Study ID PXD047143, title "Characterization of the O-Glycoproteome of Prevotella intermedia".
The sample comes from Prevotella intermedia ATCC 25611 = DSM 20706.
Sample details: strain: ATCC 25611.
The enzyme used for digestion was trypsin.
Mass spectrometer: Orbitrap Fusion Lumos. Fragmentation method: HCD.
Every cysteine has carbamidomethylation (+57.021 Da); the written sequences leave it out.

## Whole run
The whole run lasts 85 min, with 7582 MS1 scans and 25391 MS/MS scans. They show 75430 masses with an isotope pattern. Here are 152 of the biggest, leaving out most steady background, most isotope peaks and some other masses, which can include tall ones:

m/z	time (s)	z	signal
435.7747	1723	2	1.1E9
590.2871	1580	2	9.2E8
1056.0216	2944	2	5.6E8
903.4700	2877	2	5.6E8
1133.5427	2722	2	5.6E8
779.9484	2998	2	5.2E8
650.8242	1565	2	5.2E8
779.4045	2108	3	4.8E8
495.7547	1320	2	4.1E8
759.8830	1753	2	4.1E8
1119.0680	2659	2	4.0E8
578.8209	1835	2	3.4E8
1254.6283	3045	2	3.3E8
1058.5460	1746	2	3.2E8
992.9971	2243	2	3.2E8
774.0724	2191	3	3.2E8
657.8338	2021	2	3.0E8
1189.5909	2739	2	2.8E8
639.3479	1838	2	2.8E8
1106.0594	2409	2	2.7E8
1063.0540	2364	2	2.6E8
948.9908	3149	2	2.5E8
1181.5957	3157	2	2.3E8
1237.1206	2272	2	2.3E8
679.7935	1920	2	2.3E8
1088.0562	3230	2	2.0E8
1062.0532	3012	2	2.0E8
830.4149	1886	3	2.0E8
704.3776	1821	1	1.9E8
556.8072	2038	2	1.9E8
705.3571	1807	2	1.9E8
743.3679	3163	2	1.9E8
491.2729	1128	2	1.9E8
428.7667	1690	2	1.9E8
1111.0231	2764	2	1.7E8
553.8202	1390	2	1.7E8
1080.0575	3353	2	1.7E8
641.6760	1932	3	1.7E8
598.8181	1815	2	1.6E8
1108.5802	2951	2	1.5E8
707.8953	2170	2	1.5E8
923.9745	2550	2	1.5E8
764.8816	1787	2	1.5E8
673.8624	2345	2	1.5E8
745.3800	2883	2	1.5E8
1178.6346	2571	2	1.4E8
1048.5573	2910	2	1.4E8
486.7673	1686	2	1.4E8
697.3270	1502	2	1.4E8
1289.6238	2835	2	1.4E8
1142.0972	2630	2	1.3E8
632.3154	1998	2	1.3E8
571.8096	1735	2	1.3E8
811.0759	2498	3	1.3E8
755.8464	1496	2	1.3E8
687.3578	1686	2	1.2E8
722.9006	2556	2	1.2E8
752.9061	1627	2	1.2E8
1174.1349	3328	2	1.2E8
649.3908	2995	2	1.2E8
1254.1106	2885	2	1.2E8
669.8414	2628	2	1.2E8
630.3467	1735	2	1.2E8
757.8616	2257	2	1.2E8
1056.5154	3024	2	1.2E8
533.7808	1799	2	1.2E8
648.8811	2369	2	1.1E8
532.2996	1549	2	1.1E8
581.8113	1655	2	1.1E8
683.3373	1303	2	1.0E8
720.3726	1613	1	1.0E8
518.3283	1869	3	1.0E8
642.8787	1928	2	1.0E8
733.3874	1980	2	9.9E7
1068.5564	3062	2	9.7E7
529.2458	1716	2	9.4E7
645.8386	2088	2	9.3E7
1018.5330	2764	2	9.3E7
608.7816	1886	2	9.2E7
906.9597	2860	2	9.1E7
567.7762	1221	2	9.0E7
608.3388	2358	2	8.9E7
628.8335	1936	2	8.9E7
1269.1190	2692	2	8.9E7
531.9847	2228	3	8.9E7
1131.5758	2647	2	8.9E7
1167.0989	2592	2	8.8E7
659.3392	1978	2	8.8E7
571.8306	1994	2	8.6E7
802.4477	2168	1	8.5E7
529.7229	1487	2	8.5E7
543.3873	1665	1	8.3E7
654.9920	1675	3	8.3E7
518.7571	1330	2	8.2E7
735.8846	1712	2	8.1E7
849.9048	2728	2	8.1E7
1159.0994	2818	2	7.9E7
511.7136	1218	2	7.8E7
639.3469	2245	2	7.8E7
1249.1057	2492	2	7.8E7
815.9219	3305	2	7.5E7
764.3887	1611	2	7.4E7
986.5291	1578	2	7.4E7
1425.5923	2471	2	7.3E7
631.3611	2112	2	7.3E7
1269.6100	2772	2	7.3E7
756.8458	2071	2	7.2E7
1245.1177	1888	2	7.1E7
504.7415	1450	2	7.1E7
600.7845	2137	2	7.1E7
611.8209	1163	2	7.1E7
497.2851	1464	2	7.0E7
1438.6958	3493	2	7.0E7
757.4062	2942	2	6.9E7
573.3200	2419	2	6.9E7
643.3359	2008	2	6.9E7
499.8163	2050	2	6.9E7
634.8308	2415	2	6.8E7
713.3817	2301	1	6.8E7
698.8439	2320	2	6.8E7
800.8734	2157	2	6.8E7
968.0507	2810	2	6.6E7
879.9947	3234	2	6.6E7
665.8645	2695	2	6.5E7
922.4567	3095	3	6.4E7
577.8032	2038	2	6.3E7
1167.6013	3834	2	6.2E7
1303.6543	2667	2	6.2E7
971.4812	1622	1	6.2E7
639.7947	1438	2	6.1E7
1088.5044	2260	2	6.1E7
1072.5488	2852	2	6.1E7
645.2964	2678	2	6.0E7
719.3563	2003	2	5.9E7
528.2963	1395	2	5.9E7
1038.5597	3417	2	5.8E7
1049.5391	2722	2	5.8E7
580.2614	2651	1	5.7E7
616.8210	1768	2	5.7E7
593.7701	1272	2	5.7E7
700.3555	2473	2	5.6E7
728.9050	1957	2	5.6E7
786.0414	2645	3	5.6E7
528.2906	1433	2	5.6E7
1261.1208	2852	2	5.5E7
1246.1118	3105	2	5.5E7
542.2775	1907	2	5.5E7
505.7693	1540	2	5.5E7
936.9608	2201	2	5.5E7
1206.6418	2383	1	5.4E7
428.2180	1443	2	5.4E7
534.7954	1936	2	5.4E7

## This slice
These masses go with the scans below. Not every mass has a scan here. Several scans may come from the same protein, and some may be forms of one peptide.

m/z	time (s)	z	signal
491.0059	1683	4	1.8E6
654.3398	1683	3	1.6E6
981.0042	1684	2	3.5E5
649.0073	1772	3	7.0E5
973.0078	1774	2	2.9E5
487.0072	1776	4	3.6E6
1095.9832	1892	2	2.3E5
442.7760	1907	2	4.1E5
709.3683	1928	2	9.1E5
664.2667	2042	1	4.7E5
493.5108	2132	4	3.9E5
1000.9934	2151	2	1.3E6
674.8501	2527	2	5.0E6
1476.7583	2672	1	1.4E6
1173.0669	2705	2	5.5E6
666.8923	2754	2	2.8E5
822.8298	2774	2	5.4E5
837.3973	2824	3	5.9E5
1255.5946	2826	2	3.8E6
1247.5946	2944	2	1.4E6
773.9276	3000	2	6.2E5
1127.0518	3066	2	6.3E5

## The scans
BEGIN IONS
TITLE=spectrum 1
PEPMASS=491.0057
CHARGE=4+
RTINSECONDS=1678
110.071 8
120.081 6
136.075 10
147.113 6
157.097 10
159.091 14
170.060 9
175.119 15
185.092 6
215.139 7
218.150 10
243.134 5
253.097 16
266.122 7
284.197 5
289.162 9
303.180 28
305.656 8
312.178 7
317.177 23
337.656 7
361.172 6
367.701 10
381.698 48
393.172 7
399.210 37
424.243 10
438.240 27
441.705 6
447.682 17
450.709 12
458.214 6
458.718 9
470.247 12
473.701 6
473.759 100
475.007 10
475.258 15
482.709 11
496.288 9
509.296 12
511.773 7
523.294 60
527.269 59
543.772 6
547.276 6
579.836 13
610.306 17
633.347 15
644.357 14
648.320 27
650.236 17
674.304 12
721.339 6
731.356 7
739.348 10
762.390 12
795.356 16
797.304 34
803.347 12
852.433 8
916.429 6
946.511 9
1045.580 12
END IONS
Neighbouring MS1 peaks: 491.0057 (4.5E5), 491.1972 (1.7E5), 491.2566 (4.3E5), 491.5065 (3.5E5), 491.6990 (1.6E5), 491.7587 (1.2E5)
Best hit: LRPEHEIAVIEM[Oxidation]GASHR
How sure: very high
Peak assignments: {"H immonium": 110.07, "y1": 175.12, "int EI-CO": 215.14, "int EI": 243.13, "int IAV": 284.20, "y6-CH4SO^2": 305.66, "y2": 312.18, "b5^2": 317.18, "y6^2": 337.66, "b6^2": 381.70, "y7-H2O^2": 393.17, "y3": 399.21, "b7^2": 438.24, "y8^2": 458.72, "y4": 470.25, "b8^2": 473.76, "p-CH4SO^4": 475.01, "p-CH4SO^4 M+1": 475.26, "b4": 496.29, "y10-CH4SO^2": 511.77, "b9^2": 523.29, "y5": 527.27, "y10^2": 543.77, "b10^2": 579.84, "y6-CH4SO": 610.31, "b5": 633.35, "b11^2": 644.36, "y6": 674.30, "y7-CH4SO": 739.35, "b6": 762.39, "y7": 803.35, "y8-CH4SO": 852.43, "y8": 916.43, "b8": 946.51, "b9": 1045.58}

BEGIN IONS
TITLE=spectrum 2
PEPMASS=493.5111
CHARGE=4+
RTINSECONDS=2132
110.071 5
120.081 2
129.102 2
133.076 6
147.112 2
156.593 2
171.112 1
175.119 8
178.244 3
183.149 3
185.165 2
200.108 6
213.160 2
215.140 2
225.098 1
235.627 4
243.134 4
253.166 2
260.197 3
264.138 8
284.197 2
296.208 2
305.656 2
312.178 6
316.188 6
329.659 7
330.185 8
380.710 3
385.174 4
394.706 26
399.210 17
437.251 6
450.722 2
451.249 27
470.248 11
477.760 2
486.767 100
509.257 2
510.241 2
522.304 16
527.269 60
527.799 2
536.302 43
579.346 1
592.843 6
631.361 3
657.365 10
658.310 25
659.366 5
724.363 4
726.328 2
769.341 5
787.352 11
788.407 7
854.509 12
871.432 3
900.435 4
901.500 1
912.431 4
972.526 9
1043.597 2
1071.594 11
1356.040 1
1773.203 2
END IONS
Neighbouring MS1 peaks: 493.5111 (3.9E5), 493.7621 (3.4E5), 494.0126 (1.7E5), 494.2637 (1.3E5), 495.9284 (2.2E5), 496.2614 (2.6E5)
Relative to scan 1, this peptide measures about 10.02 Da heavier. Recurring here: scan 1's y1, y2, y3, y4 and y5.
Best hit: [Delta:H(2)C(2)]-LRPEHEIAVIEMGASHR
How sure: high
Peak assignments: {"H immonium": 110.07, "y2^2": 156.59, "int AV": 171.11, "y1": 175.12, "int VI-CO": 185.17, "y3^2": 200.11, "int VI": 213.16, "int EI-CO": 215.14, "int SH": 225.10, "y4^2": 235.63, "int EI": 243.13, "y5^2": 264.14, "int IAV": 284.20, "b2": 296.21, "y2": 312.18, "y6^2": 329.66, "b5^2": 330.19, "y7-H2O^2": 385.17, "b6^2": 394.71, "y3": 399.21, "y8^2": 450.72, "b7^2": 451.25, "y4": 470.25, "b8-H2O^2": 477.76, "b8^2": 486.77, "y5-H2O": 509.26, "y5-NH3": 510.24, "b4": 522.30, "y5": 527.27, "b9^2": 536.30, "b10^2": 592.84, "b11^2": 657.37, "y6": 658.31, "b5": 659.37, "y7-H2O": 769.34, "y7": 787.35, "b6": 788.41, "y8": 900.44, "b8": 972.53, "a9": 1043.60, "b9": 1071.59}

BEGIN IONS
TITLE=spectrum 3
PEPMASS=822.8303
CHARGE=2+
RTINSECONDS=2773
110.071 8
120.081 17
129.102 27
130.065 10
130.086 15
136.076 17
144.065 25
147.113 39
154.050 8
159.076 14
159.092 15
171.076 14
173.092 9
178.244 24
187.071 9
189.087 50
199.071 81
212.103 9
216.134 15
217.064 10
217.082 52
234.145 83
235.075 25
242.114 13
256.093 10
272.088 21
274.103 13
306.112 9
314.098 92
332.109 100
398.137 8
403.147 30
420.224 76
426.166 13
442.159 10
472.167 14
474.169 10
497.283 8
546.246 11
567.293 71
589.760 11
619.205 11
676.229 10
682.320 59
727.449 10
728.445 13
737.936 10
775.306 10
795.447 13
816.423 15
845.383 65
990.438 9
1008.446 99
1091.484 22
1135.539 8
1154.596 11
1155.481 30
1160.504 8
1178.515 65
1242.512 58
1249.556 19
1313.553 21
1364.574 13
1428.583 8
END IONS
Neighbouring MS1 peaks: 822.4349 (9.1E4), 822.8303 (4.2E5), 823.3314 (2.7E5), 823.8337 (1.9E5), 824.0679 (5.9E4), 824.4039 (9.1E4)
Best hit: DTDASM[Oxidation]YYDFWSK
How sure: very high
Peak assignments: {"F immonium": 120.08, "y1-H2O": 129.10, "y1-NH3": 130.09, "Y immonium": 136.08, "y1": 147.11, "int AS": 159.08, "W immonium": 159.09, "int DA": 187.07, "a2": 189.09, "b2-H2O": 199.07, "y2-H2O": 216.13, "int SM[Oxidation]-H2O": 217.06, "b2": 217.08, "y2": 234.15, "int SM[Oxidation]": 235.08, "int DAS-H2O": 256.09, "int DAS": 274.10, "int ASM[Oxidation]": 306.11, "b3-H2O": 314.10, "b3": 332.11, "int SM[Oxidation]Y": 398.14, "b4": 403.15, "y3": 420.22, "int YDF": 426.17, "int YYD": 442.16, "b5-H2O": 472.17, "int M[Oxidation]YY": 474.17, "y4": 567.29, "b6-H2O": 619.21, "y5": 682.32, "y6": 845.38, "y7-H2O": 990.44, "y7": 1008.45, "y8-CH4SO": 1091.48, "y8": 1155.48, "y9-CH4SO": 1178.52, "y9": 1242.51, "y10-CH4SO": 1249.56, "y10": 1313.55, "y11-CH4SO": 1364.57, "y11": 1428.58}

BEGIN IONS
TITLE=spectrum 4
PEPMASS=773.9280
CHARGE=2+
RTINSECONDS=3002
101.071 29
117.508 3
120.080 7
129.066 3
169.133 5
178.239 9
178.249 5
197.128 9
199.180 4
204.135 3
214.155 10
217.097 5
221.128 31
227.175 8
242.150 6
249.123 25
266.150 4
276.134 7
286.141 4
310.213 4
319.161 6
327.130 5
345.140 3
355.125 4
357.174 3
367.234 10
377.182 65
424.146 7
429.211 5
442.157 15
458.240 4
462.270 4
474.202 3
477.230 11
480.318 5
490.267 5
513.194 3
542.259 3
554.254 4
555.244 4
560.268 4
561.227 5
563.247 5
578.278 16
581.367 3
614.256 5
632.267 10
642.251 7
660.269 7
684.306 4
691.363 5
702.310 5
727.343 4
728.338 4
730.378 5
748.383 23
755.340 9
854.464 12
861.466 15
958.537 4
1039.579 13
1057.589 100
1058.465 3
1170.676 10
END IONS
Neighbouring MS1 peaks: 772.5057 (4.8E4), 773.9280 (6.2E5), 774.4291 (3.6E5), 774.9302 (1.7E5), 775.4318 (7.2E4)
Best hit: TFQIPVIGITGTN[Deamidated]GK
How sure: very high
Peak assignments: {"Q immonium": 101.07, "F immonium": 120.08, "int PV-CO": 169.13, "int PV": 197.13, "y2": 204.14, "int QI-CO": 214.16, "a2": 221.13, "int QI": 242.15, "b2": 249.12, "int FQ": 276.13, "int IPV": 310.21, "y3": 319.16, "int PVIG": 367.23, "b3": 377.18, "a4": 462.27, "y5": 477.23, "int PVIGI": 480.32, "b4": 490.27, "y6-H2O": 560.27, "y6": 578.28, "int PVIGIT": 581.37, "y7": 691.36, "y8-H2O": 730.38, "y8": 748.38, "y9": 861.47, "y11-H2O": 1039.58, "y11": 1057.59, "y12": 1170.68}

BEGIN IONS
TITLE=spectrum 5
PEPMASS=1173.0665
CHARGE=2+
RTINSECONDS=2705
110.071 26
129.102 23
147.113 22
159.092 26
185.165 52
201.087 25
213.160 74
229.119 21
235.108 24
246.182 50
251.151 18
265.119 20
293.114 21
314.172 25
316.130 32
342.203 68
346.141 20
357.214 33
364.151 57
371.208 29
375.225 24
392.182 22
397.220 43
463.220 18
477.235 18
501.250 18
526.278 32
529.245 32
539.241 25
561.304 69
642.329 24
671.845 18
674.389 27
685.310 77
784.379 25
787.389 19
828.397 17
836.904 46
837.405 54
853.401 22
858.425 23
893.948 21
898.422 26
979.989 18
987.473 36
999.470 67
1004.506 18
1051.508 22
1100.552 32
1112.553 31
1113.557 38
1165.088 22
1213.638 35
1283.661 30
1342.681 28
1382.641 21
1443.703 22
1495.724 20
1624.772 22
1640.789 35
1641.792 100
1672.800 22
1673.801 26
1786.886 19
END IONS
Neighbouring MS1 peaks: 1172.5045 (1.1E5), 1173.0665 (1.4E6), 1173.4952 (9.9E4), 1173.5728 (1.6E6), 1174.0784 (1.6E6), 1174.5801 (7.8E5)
Best hit: LVEYAEPTCGLITNVGCAHLQ
How sure: high
Peak assignments: {"H immonium": 110.07, "a2": 185.17, "b2": 213.16, "b3": 342.20, "int EYA-H2O": 346.14, "int EYA": 364.15, "int VEY": 392.18, "y3": 397.22, "int VEYA": 463.22, "int PTCGL": 529.25, "int PTCGLI": 642.33, "y6": 685.31, "y7": 784.38, "y8": 898.42, "y9": 999.47, "y10": 1112.55, "y10 M+1": 1113.56, "y15": 1640.79}

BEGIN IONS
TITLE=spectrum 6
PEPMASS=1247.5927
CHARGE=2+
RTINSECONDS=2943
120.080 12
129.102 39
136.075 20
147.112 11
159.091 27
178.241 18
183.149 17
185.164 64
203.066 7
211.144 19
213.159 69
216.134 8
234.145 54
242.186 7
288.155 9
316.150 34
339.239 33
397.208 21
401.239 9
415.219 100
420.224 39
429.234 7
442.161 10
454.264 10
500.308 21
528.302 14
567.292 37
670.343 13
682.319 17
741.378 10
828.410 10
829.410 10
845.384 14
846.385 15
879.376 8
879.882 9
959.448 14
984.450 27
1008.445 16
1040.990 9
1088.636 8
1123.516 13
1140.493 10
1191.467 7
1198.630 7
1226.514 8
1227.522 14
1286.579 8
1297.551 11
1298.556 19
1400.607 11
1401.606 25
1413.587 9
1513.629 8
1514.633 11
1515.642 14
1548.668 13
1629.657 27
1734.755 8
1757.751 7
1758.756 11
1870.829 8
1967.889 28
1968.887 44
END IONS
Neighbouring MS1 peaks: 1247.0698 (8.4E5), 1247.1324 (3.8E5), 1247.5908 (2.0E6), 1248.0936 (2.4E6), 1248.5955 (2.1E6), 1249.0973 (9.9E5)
Against scan 3, the neutral mass is about 849.52 Da heavier. The peaks in common include that scan's y1, y2, y3, y4, y5, y6 and y7.
Best hit: VISDIPLKDTDASMYYDFWSK
How sure: very high
Peak assignments: {"F immonium": 120.08, "y1-H2O": 129.10, "Y immonium": 136.08, "y1": 147.11, "W immonium": 159.09, "int IP-CO": 183.15, "a2": 185.16, "int SD": 203.07, "int IP": 211.14, "b2": 213.16, "y2-H2O": 216.13, "y2": 234.15, "int LK": 242.19, "int ISD": 316.15, "int PLK": 339.24, "b4-H2O": 397.21, "b4": 415.22, "y3": 420.22, "int ISDI": 429.23, "int YYD": 442.16, "int PLKD": 454.26, "a5": 500.31, "b5": 528.30, "y4": 567.29, "int PLKDTD": 670.34, "y5": 682.32, "y6": 845.38, "y6 M+1": 846.39, "y7": 1008.45, "y9": 1226.51, "y10": 1297.55, "y12": 1513.63, "y12 M+1": 1514.63, "y12 M+2": 1515.64}

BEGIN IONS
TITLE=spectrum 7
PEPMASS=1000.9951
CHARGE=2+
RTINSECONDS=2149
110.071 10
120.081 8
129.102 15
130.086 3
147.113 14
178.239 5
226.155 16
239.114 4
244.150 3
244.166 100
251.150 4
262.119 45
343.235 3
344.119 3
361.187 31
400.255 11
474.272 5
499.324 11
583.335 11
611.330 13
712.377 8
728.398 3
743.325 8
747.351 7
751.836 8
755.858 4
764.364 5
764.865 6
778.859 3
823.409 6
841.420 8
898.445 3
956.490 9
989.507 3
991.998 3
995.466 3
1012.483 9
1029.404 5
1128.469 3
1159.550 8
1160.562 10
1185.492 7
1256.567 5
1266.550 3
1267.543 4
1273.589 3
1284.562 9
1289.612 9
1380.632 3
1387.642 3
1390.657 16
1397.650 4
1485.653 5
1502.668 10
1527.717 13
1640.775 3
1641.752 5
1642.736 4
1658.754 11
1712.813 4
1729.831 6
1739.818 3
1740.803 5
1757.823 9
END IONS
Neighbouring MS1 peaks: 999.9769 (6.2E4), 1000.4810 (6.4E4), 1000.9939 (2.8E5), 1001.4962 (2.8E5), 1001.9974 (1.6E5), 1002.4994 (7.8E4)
Best hit: FNVLHTEGNFNNDVGVPK
How sure: very high
Peak assignments: {"H immonium": 110.07, "F immonium": 120.08, "y1-H2O": 129.10, "y1-NH3": 130.09, "y1": 147.11, "y2-H2O": 226.16, "int HT": 239.11, "y2": 244.17, "int LH": 251.15, "b2": 262.12, "y3": 343.24, "int NND": 344.12, "b3": 361.19, "y4": 400.26, "b4": 474.27, "y5": 499.32, "a5": 583.34, "b5": 611.33, "b6": 712.38, "y7": 728.40, "b13-NH3^2": 743.33, "b13^2": 751.84, "y14^2": 764.36, "y14^2 M+1": 764.87, "b7-H2O": 823.41, "b7": 841.42, "b8": 898.45, "y9": 989.51, "p-H2O^2": 992.00, "b9-NH3": 995.47, "b9": 1012.48, "b10": 1159.55, "y11": 1160.56, "b11-NH3": 1256.57, "b11": 1273.59, "y12": 1289.61, "b12": 1387.64, "y13": 1390.66, "b13-NH3": 1485.65, "b13": 1502.67, "y14": 1527.72, "b15": 1658.75, "a16": 1729.83, "b16-H2O": 1739.82, "b16-NH3": 1740.80, "b16": 1757.82}

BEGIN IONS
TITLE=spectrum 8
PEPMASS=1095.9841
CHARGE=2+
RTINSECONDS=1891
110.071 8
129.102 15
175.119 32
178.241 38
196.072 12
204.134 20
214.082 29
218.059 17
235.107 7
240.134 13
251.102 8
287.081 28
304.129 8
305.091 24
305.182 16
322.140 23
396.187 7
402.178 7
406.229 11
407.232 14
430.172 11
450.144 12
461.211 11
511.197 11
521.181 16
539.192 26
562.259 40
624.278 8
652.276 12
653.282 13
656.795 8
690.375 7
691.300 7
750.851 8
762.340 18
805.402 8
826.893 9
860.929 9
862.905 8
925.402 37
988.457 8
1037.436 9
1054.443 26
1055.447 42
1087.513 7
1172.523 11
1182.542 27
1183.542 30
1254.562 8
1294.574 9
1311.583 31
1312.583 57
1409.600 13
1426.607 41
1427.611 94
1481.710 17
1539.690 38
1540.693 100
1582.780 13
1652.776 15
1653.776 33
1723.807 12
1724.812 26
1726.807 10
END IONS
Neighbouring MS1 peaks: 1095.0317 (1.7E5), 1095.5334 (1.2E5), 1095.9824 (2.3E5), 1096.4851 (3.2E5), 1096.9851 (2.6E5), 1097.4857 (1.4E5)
Best hit: GCSYAIIDEKEYAETGNDR
How sure: very high
Peak assignments: {"y1": 175.12, "b2": 218.06, "int YA": 235.11, "int SY": 251.10, "b3-H2O": 287.08, "int SYA-H2O": 304.13, "b3": 305.09, "int SYA": 322.14, "b4-H2O": 450.14, "y4": 461.21, "a5": 511.20, "b5-H2O": 521.18, "b5": 539.19, "y5": 562.26, "a6": 624.28, "b6": 652.28, "y6": 691.30, "y7": 762.34, "y14^2": 826.89, "y8": 925.40, "y9": 1054.44, "y10": 1182.54, "y10 M+1": 1183.54, "y11": 1311.58, "y12": 1426.61, "y13": 1539.69, "y14": 1652.78, "y15": 1723.81}
Looks chimeric with: LTGAEHTGELCTIDGNITTGK (2+), giving y2 204.13, y3 305.18, y4 406.23, y7 690.38, y8 805.40

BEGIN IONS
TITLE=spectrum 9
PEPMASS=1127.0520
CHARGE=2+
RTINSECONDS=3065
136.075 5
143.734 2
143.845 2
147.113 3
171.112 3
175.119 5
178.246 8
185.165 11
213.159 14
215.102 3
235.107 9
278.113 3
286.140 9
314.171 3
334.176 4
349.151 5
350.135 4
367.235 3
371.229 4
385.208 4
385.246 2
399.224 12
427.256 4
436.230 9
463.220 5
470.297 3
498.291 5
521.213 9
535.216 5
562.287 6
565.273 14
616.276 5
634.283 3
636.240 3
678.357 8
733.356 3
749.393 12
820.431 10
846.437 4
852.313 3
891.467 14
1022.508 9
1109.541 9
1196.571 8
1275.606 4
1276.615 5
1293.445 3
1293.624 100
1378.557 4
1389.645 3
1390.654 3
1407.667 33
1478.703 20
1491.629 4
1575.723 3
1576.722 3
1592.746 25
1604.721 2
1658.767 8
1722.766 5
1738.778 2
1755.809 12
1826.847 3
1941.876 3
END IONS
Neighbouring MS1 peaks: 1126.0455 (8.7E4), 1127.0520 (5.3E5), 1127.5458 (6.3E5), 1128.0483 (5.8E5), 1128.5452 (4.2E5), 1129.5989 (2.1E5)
Best hit: LVVDAYNANPSSMAAAIENFR
How sure: very high
Peak assignments: {"Y immonium": 136.08, "y1": 175.12, "a2": 185.17, "b2": 213.16, "int VD": 215.10, "int AY": 235.11, "int YN": 278.11, "int VDA": 286.14, "int VVD": 314.17, "int AYN": 349.15, "int DAY": 350.14, "int VVDA": 385.21, "b4": 427.26, "y3": 436.23, "a5": 470.30, "b5": 498.29, "y4": 565.27, "y5": 678.36, "y6": 749.39, "y7": 820.43, "b8": 846.44, "y8": 891.47, "y9": 1022.51, "y10": 1109.54, "y11": 1196.57, "y12-H2O": 1275.61, "y12-H2O M+1": 1276.62, "y12": 1293.62, "y13-H2O": 1389.65, "y13-H2O M+1": 1390.65, "y13": 1407.67, "y14": 1478.70, "y15": 1592.75, "y16-NH3": 1738.78, "y16": 1755.81, "y17": 1826.85, "y18": 1941.88}

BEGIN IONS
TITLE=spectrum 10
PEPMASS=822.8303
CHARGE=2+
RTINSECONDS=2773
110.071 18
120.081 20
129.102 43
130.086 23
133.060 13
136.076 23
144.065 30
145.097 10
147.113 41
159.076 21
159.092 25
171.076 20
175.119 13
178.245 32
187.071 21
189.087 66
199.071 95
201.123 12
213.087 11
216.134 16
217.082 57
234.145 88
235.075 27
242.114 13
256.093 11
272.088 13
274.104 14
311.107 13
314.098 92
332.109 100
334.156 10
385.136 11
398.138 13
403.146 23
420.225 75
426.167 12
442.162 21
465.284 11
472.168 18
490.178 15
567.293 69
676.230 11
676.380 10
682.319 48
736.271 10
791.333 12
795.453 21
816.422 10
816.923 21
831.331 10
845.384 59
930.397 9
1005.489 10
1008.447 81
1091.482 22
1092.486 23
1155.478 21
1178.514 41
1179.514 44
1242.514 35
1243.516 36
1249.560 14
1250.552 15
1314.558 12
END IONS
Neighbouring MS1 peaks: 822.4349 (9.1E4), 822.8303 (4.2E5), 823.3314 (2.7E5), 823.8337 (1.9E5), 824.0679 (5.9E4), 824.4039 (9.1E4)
The same precursor as scan 3 and at about the same time. Shared peaks include scan 3's y2, y3, y4, y5, y6, y7, y8 and y9.
Best hit: DTDASM[Oxidation]YYDFWSK
How sure: very high
Peak assignments: {"F immonium": 120.08, "y1-H2O": 129.10, "y1-NH3": 130.09, "Y immonium": 136.08, "y1": 147.11, "int AS": 159.08, "W immonium": 159.09, "int DA": 187.07, "a2": 189.09, "b2-H2O": 199.07, "y2-H2O": 216.13, "b2": 217.08, "y2": 234.15, "int SM[Oxidation]": 235.08, "int DAS-H2O": 256.09, "int DAS": 274.10, "int M[Oxidation]Y": 311.11, "b3-H2O": 314.10, "b3": 332.11, "int FW": 334.16, "b4-H2O": 385.14, "int SM[Oxidation]Y": 398.14, "b4": 403.15, "y3": 420.23, "int YDF": 426.17, "int YYD": 442.16, "b5-H2O": 472.17, "b5": 490.18, "y4": 567.29, "y5": 682.32, "y6": 845.38, "y7": 1008.45, "y8-CH4SO": 1091.48, "y8-CH4SO M+1": 1092.49, "y8": 1155.48, "y9-CH4SO": 1178.51, "y9-CH4SO M+1": 1179.51, "y9": 1242.51, "y9 M+1": 1243.52, "y10-CH4SO": 1249.56}

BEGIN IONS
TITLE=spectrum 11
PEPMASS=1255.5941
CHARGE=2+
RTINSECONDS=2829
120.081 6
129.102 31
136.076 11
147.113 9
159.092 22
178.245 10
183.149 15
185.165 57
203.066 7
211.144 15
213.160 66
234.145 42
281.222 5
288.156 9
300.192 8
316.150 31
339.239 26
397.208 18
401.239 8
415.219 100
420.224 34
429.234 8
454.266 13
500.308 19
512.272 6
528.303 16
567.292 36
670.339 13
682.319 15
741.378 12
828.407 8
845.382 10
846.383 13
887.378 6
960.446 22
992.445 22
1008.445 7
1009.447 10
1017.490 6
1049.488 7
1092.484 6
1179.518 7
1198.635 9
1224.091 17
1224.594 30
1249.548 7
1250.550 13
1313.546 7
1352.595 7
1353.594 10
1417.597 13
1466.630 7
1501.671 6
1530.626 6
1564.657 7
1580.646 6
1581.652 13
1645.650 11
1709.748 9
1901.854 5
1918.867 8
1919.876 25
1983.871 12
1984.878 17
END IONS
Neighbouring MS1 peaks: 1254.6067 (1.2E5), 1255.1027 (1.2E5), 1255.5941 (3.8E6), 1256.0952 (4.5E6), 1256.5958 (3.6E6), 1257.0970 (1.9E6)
Relative to scan 6, this peptide measures about 16.00 Da heavier. Recurring here: that scan's b5, y1, y2, y3, y4, y5, y6 and y7. Shifted by that mass: scan 6's y10 to 1313.55.
Best hit: VISDIPLKDTDASM[Oxidation]YYDFWSK
How sure: very high
Peak assignments: {"F immonium": 120.08, "y1-H2O": 129.10, "Y immonium": 136.08, "y1": 147.11, "W immonium": 159.09, "int IP-CO": 183.15, "a2": 185.17, "int SD": 203.07, "int IP": 211.14, "b2": 213.16, "y2": 234.15, "b3": 300.19, "int ISD": 316.15, "int PLK": 339.24, "b4-H2O": 397.21, "b4": 415.22, "y3": 420.22, "int ISDI": 429.23, "int PLKD": 454.27, "a5": 500.31, "b5": 528.30, "y4": 567.29, "int PLKDTD": 670.34, "y5": 682.32, "y6": 845.38, "y7": 1008.45, "y10-CH4SO": 1249.55, "y10": 1313.55, "y13-CH4SO": 1580.65}

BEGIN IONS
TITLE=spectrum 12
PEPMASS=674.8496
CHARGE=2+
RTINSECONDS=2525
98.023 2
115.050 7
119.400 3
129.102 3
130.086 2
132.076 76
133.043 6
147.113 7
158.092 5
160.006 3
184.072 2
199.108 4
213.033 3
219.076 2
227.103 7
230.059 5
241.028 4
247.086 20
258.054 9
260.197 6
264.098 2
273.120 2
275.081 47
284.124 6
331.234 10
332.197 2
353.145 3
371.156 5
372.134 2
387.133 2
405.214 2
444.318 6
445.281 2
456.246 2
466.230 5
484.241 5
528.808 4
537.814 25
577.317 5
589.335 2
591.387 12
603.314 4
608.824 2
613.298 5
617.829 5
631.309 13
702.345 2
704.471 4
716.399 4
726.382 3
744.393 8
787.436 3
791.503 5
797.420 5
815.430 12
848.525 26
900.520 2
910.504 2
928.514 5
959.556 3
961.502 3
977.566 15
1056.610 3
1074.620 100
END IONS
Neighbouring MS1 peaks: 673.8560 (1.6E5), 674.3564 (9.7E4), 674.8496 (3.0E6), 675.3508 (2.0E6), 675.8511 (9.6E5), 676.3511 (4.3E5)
Best hit: NCPEGSIFIALK
How sure: very high
Peak assignments: {"y1-H2O": 129.10, "y1-NH3": 130.09, "C(cam) immonium": 133.04, "y1": 147.11, "int PE-CO": 199.11, "int PE": 227.10, "a2": 247.09, "b2-NH3": 258.05, "y2": 260.20, "b2": 275.08, "int PEG": 284.12, "y3": 331.23, "int FIA": 332.20, "int PEGS": 371.16, "b3": 372.13, "int CPE": 387.13, "int GSIF": 405.21, "y4": 444.32, "int IFIA": 445.28, "int PEGSI": 484.24, "y10-H2O^2": 528.81, "y10^2": 537.81, "y5": 591.39, "y11-H2O^2": 608.82, "y11^2": 617.83, "int PEGSIF": 631.31, "y6": 704.47, "y7": 791.50, "y8": 848.53, "y9-H2O": 959.56, "y9": 977.57, "y10-H2O": 1056.61, "y10": 1074.62}

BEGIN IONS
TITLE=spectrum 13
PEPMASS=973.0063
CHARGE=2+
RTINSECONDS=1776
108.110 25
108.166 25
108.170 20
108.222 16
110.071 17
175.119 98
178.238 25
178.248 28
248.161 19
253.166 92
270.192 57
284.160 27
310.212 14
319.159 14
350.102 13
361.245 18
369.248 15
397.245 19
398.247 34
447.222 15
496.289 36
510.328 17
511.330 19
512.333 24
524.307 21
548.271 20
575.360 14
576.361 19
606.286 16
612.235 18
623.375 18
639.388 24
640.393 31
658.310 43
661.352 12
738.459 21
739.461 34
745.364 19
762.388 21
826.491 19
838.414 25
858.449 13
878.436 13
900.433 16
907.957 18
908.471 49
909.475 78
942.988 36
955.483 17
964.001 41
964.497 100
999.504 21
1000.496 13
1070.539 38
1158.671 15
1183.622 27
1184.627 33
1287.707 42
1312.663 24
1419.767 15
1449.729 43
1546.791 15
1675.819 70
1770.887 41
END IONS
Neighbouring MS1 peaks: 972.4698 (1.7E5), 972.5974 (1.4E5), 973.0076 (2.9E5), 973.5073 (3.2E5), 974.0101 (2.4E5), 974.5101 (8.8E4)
Relative to scan 1, the neutral mass is about 16.00 Da lighter. Shared peaks include that scan's b4, b6 and y1. Shifted by that mass: that scan's y6 to 658.31, y8 to 900.43.
Best hit: LRPEHEIAVIEMGASHR
How sure: very high
Peak assignments: {"H immonium": 110.07, "y1": 175.12, "b2-NH3": 253.17, "b2": 270.19, "b4": 496.29, "int PEHEI": 606.29, "y6": 658.31, "b6-NH3": 745.36, "b6": 762.39, "y15^2": 838.41, "b7-NH3": 858.45, "y8": 900.43, "y16-NH3^2": 907.96, "p-H2O^2": 964.00, "p-NH3^2": 964.50, "y9": 999.50, "y10": 1070.54, "b10": 1158.67, "y11": 1183.62, "y11 M+1": 1184.63, "b11": 1287.71, "y12": 1312.66, "y13": 1449.73, "b14": 1546.79, "y15": 1675.82, "b16": 1770.89}

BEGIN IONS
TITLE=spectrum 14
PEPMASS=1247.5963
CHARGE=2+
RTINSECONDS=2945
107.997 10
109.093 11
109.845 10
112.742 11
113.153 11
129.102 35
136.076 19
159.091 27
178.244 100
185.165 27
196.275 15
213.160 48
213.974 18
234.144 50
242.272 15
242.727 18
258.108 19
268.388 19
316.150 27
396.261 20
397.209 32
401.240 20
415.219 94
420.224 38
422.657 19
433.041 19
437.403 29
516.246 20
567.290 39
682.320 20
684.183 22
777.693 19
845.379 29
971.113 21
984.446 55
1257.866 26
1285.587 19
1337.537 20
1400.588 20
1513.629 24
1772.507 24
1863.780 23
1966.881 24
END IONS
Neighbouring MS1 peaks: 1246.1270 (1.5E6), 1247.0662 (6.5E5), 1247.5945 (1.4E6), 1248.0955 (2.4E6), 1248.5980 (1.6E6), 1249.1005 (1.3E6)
The same precursor as scan 6 and at about the same time. The peaks in common include scan 6's b2, b4, y2, y3, y4, y5, y6 and y12.
Best hit: VISDIPLKDTDASMYYDFWSK
How sure: high
Peak assignments: {"y1-H2O": 129.10, "Y immonium": 136.08, "W immonium": 159.09, "a2": 185.17, "b2": 213.16, "y2": 234.14, "int ISD": 316.15, "b4-H2O": 397.21, "b4": 415.22, "y3": 420.22, "y4": 567.29, "y5": 682.32, "y6": 845.38, "y12": 1513.63, "y16": 1966.88}

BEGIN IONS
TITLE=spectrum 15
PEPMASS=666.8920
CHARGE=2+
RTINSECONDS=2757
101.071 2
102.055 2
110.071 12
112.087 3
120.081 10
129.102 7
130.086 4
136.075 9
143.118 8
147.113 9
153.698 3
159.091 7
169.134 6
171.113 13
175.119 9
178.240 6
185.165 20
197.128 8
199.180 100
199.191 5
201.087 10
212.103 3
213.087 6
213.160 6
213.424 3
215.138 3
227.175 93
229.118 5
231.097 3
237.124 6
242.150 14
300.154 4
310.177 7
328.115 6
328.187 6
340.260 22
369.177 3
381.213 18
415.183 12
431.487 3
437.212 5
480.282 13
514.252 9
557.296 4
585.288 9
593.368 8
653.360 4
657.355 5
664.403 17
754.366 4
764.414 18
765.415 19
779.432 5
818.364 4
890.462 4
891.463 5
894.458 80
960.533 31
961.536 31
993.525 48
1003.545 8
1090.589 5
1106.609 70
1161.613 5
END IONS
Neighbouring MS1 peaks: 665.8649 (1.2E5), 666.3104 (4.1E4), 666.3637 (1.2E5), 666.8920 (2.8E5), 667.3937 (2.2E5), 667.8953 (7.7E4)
Best hit: IILVDDALVAYK
How sure: very high
Peak assignments: {"y1-H2O": 129.10, "y1-NH3": 130.09, "Y immonium": 136.08, "int VA-CO": 143.12, "y1": 147.11, "int VA": 171.11, "int LV-CO": 185.17, "a2": 199.18, "int LV": 213.16, "b2": 227.18, "int DAL": 300.15, "y2": 310.18, "int LVD": 328.19, "b3": 340.26, "y3": 381.21, "int DDAL": 415.18, "y4": 480.28, "y5": 593.37, "y6": 664.40, "y7": 779.43, "y8": 894.46, "y9": 993.53, "y10": 1106.61}

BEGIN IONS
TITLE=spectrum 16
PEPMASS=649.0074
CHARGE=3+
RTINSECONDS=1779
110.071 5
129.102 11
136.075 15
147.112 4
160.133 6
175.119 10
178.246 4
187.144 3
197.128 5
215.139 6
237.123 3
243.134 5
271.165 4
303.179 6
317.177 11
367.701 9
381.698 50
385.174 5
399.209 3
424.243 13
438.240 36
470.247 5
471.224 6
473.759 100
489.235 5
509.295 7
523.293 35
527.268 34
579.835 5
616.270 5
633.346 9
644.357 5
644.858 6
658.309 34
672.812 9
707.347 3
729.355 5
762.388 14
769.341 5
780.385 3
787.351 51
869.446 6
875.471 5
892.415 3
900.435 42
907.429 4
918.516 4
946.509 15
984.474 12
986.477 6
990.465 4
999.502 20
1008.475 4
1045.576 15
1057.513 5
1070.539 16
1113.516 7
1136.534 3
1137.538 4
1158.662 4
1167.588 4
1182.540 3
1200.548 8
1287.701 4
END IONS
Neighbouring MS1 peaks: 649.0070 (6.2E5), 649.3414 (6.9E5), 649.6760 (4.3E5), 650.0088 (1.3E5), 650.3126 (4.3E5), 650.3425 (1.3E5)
The same neutral mass as scan 13, in a different charge state and at about the same time. Shared peaks include that scan's b6, b10, b11, y1, y6, y8, y9 and y10.
Best hit: LRPEHEIAVIEMGASHR
How sure: very high
Peak assignments: {"H immonium": 110.07, "y1": 175.12, "int EI-CO": 215.14, "int EI": 243.13, "b5^2": 317.18, "b6^2": 381.70, "y7-H2O^2": 385.17, "y3": 399.21, "b7^2": 438.24, "y4": 470.25, "b8^2": 473.76, "b9^2": 523.29, "y5": 527.27, "b10^2": 579.84, "b5": 633.35, "b11^2": 644.36, "b11^2 M+1": 644.86, "y6": 658.31, "b6": 762.39, "y7-H2O": 769.34, "y7": 787.35, "b7": 875.47, "y8": 900.44, "a8": 918.52, "b8": 946.51, "y9": 999.50, "b9": 1045.58, "y10": 1070.54, "b10": 1158.66, "b11": 1287.70}

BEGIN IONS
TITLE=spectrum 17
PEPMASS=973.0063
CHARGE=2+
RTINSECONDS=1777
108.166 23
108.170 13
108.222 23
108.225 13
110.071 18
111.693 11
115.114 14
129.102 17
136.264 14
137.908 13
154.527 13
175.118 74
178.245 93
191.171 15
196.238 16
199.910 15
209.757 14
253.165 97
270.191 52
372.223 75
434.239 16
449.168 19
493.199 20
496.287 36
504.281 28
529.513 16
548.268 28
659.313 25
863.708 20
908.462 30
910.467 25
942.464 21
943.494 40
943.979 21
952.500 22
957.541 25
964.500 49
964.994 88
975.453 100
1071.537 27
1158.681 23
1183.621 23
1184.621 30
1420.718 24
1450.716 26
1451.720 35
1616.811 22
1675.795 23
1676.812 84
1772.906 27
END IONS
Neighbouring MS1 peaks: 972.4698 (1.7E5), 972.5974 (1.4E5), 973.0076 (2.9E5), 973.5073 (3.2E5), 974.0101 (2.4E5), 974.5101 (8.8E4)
The same precursor as scan 13 and at about the same time. Recurring here: that scan's b2, b4, y1 and y11.
Best hit: LRPEHEIAVIEMGASHR
How sure: high
Peak assignments: {"H immonium": 110.07, "y1": 175.12, "b2-NH3": 253.17, "b2": 270.19, "int PEHE": 493.20, "b4": 496.29, "p-NH3^2": 964.50, "p-NH3^2 M+1": 964.99, "y11": 1183.62, "y11 M+1": 1184.62, "b15-NH3": 1616.81}

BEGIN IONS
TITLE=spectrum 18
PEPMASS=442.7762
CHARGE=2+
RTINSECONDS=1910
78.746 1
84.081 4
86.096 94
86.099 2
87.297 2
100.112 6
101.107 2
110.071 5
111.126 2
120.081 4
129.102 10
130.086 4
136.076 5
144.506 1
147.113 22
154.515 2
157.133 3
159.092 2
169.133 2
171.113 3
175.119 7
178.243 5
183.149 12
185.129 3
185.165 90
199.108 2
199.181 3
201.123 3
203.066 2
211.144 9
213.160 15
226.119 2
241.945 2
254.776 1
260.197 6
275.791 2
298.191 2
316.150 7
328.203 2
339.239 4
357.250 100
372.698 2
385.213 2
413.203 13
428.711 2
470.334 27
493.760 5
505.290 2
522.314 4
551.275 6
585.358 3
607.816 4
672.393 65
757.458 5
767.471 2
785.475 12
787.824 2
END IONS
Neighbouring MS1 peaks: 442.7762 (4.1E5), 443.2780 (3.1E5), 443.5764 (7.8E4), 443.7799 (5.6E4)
Best hit: VISDIPLK
How sure: very high
Peak assignments: {"K-NH3 immonium": 84.08, "L/I immonium": 86.10, "K immonium": 101.11, "y1-H2O": 129.10, "y1-NH3": 130.09, "y1": 147.11, "int IP-CO": 183.15, "a2": 185.17, "int IS": 201.12, "int SD": 203.07, "int IP": 211.14, "b2": 213.16, "y2": 260.20, "int ISD": 316.15, "y3-H2O": 339.24, "y3": 357.25, "int SDIP": 413.20, "y4": 470.33, "y5": 585.36, "y6": 672.39, "y7-H2O": 767.47, "y7": 785.48}

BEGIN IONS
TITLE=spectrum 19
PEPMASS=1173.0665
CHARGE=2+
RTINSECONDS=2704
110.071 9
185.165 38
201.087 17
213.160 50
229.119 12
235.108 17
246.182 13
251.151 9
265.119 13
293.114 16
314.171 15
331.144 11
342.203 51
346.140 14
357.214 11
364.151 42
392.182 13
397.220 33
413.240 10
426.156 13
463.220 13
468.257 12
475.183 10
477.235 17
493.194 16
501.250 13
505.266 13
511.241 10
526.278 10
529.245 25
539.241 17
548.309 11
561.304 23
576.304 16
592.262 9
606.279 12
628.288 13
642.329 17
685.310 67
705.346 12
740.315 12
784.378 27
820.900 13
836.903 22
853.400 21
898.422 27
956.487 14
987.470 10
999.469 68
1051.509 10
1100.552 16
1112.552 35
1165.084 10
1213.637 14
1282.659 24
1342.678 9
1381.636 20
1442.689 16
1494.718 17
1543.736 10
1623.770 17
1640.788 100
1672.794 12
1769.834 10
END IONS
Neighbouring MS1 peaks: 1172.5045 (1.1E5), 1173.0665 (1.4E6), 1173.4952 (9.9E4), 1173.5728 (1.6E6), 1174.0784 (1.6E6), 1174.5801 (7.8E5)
Same precursor as scan 5 and at about the same time. Shared peaks include that scan's b3, y3, y6, y7, y8, y9, y10 and y15.
Best hit: LVEYAEPTCGLITNVGCAHLQ
How sure: very high
Peak assignments: {"H immonium": 110.07, "a2": 185.17, "int AE": 201.09, "b2": 213.16, "int VE": 229.12, "int YA": 235.11, "int HL": 251.15, "int EY-CO": 265.12, "int EY": 293.11, "int CGL": 331.14, "b3": 342.20, "int EYA-H2O": 346.14, "int EYA": 364.15, "int VEY": 392.18, "y3": 397.22, "int GCAH": 426.16, "int VEYA": 463.22, "y4": 468.26, "int EYAE": 493.19, "b4": 505.27, "int PTCGL": 529.25, "a5": 548.31, "b5": 576.30, "y5": 628.29, "int PTCGLI": 642.33, "y6": 685.31, "b6": 705.35, "y7": 784.38, "y15^2": 820.90, "y8": 898.42, "y9": 999.47, "y10": 1112.55, "y12": 1282.66, "y13": 1442.69, "y14": 1543.74, "y15-NH3": 1623.77, "y15": 1640.79, "y16": 1769.83}

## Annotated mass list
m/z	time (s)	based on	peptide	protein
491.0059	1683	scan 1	LRPEHEIAVIEM[Oxidation]GASHR	murF
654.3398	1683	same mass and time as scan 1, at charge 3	LRPEHEIAVIEM[Oxidation]GASHR	murF
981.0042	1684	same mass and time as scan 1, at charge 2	LRPEHEIAVIEM[Oxidation]GASHR	murF
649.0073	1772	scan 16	LRPEHEIAVIEMGASHR	murF
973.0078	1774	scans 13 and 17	LRPEHEIAVIEMGASHR	murF
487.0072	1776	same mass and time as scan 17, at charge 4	LRPEHEIAVIEMGASHR	murF
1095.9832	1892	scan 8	GCSYAIIDEKEYAETGNDR	a variant or close relative of murF
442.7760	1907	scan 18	VISDIPLK	adenosylhomocysteine nucleosidase (A0A2D3NB28)
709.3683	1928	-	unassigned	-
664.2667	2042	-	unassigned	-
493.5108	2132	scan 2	[Delta:H(2)C(2)]-LRPEHEIAVIEMGASHR	murF
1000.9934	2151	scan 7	FNVLHTEGNFNNDVGVPK	murF
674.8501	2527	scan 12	NCPEGSIFIALK	murF
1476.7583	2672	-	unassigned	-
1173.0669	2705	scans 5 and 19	LVEYAEPTCGLITNVGCAHLQ	murF
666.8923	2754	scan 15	IILVDDALVAYK	murF
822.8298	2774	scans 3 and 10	DTDASM[Oxidation]YYDFWSK	adenosylhomocysteine nucleosidase (A0A2D3NB28)
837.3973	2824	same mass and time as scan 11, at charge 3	VISDIPLKDTDASM[Oxidation]YYDFWSK	adenosylhomocysteine nucleosidase (A0A2D3NB28)
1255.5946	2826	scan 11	VISDIPLKDTDASM[Oxidation]YYDFWSK	adenosylhomocysteine nucleosidase (A0A2D3NB28)
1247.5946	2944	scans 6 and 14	VISDIPLKDTDASMYYDFWSK	adenosylhomocysteine nucleosidase (A0A2D3NB28)
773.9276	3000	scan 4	TFQIPVIGITGTN[Deamidated]GK	a variant or close relative of murF
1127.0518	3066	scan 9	LVVDAYNANPSSMAAAIENFR	murF

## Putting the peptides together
- Scans 1, 2, 4, 5, 7, 8, 9, 12, 13, 15, 16, 17 and 19: 8 peptides of UDP-N-acetylmuramoyl-tripeptide--D-alanyl-D-alanine ligase (murF, A0AAJ3RRV5) or of its close relatives.
- Scans 3, 6, 10, 11, 14 and 18: 3 peptides of adenosylhomocysteine nucleosidase (CTM50_05945, A0A2D3NB28). These scans cover residues 196-216 of its 232 residues.